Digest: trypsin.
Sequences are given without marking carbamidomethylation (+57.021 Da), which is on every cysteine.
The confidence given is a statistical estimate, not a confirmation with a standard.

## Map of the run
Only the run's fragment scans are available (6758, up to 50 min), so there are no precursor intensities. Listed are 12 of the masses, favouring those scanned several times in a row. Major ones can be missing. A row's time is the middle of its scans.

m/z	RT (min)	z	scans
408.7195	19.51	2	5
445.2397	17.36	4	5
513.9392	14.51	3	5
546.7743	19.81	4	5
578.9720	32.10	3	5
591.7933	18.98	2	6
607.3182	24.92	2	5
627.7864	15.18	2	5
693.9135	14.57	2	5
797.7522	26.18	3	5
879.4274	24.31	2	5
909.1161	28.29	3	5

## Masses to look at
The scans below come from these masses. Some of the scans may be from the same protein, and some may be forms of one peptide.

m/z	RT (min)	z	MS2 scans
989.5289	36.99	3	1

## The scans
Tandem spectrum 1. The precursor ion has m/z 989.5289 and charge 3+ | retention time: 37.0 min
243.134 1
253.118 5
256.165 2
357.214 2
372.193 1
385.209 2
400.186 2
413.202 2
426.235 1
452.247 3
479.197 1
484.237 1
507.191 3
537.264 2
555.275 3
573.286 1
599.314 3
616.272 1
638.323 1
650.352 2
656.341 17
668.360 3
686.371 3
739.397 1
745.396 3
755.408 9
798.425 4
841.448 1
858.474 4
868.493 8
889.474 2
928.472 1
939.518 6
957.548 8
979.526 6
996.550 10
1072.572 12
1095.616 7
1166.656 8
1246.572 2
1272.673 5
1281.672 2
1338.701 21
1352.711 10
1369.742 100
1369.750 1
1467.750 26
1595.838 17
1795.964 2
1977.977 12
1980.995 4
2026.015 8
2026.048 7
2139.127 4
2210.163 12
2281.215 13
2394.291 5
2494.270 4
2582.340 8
Peptide: AALESTLAAITESLKEGDAVQLVGFGTFK (near certain)
Labelled peaks:
| m/z | ion |
|---|---|
| 452.247 | y4 |
| 599.314 | y5 |
| 656.341 | y6 |
| 755.408 | y7 |
| 868.493 | y8 |
| 996.550 | y9 |
| 1095.616 | y10 |
| 1166.656 | y11 |
| 1281.672 | y12 |
| 1338.701 | y13 |
| 1467.750 | y14 |
| 1595.838 | y15 |
| 798.425 | y15++ |
| 1795.964 | y17 |
| 2026.048 | y19 |
| 2139.127 | y20 |
| 2210.163 | y21 |
| 2281.215 | y22 |
| 2394.291 | y23 |
| 2582.340 | y25 |
| 256.165 | b3 |
| 385.209 | b4 |
| 573.286 | b6 |
| 686.371 | b7 |
| 638.323 | y6-H2O |
| 426.235 | y8-NH3++ |
| 979.526 | y9-NH3 |
| 889.474 | y17-H2O++ |
| 555.275 | b6-H2O |
| 668.360 | b7-H2O |
| 739.397 | b8-H2O |
| 357.214 | a4 |
| 243.134 | internal LE |

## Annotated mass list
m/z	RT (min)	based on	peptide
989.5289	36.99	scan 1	AALESTLAAITESLKEGDAVQLVGFGTFK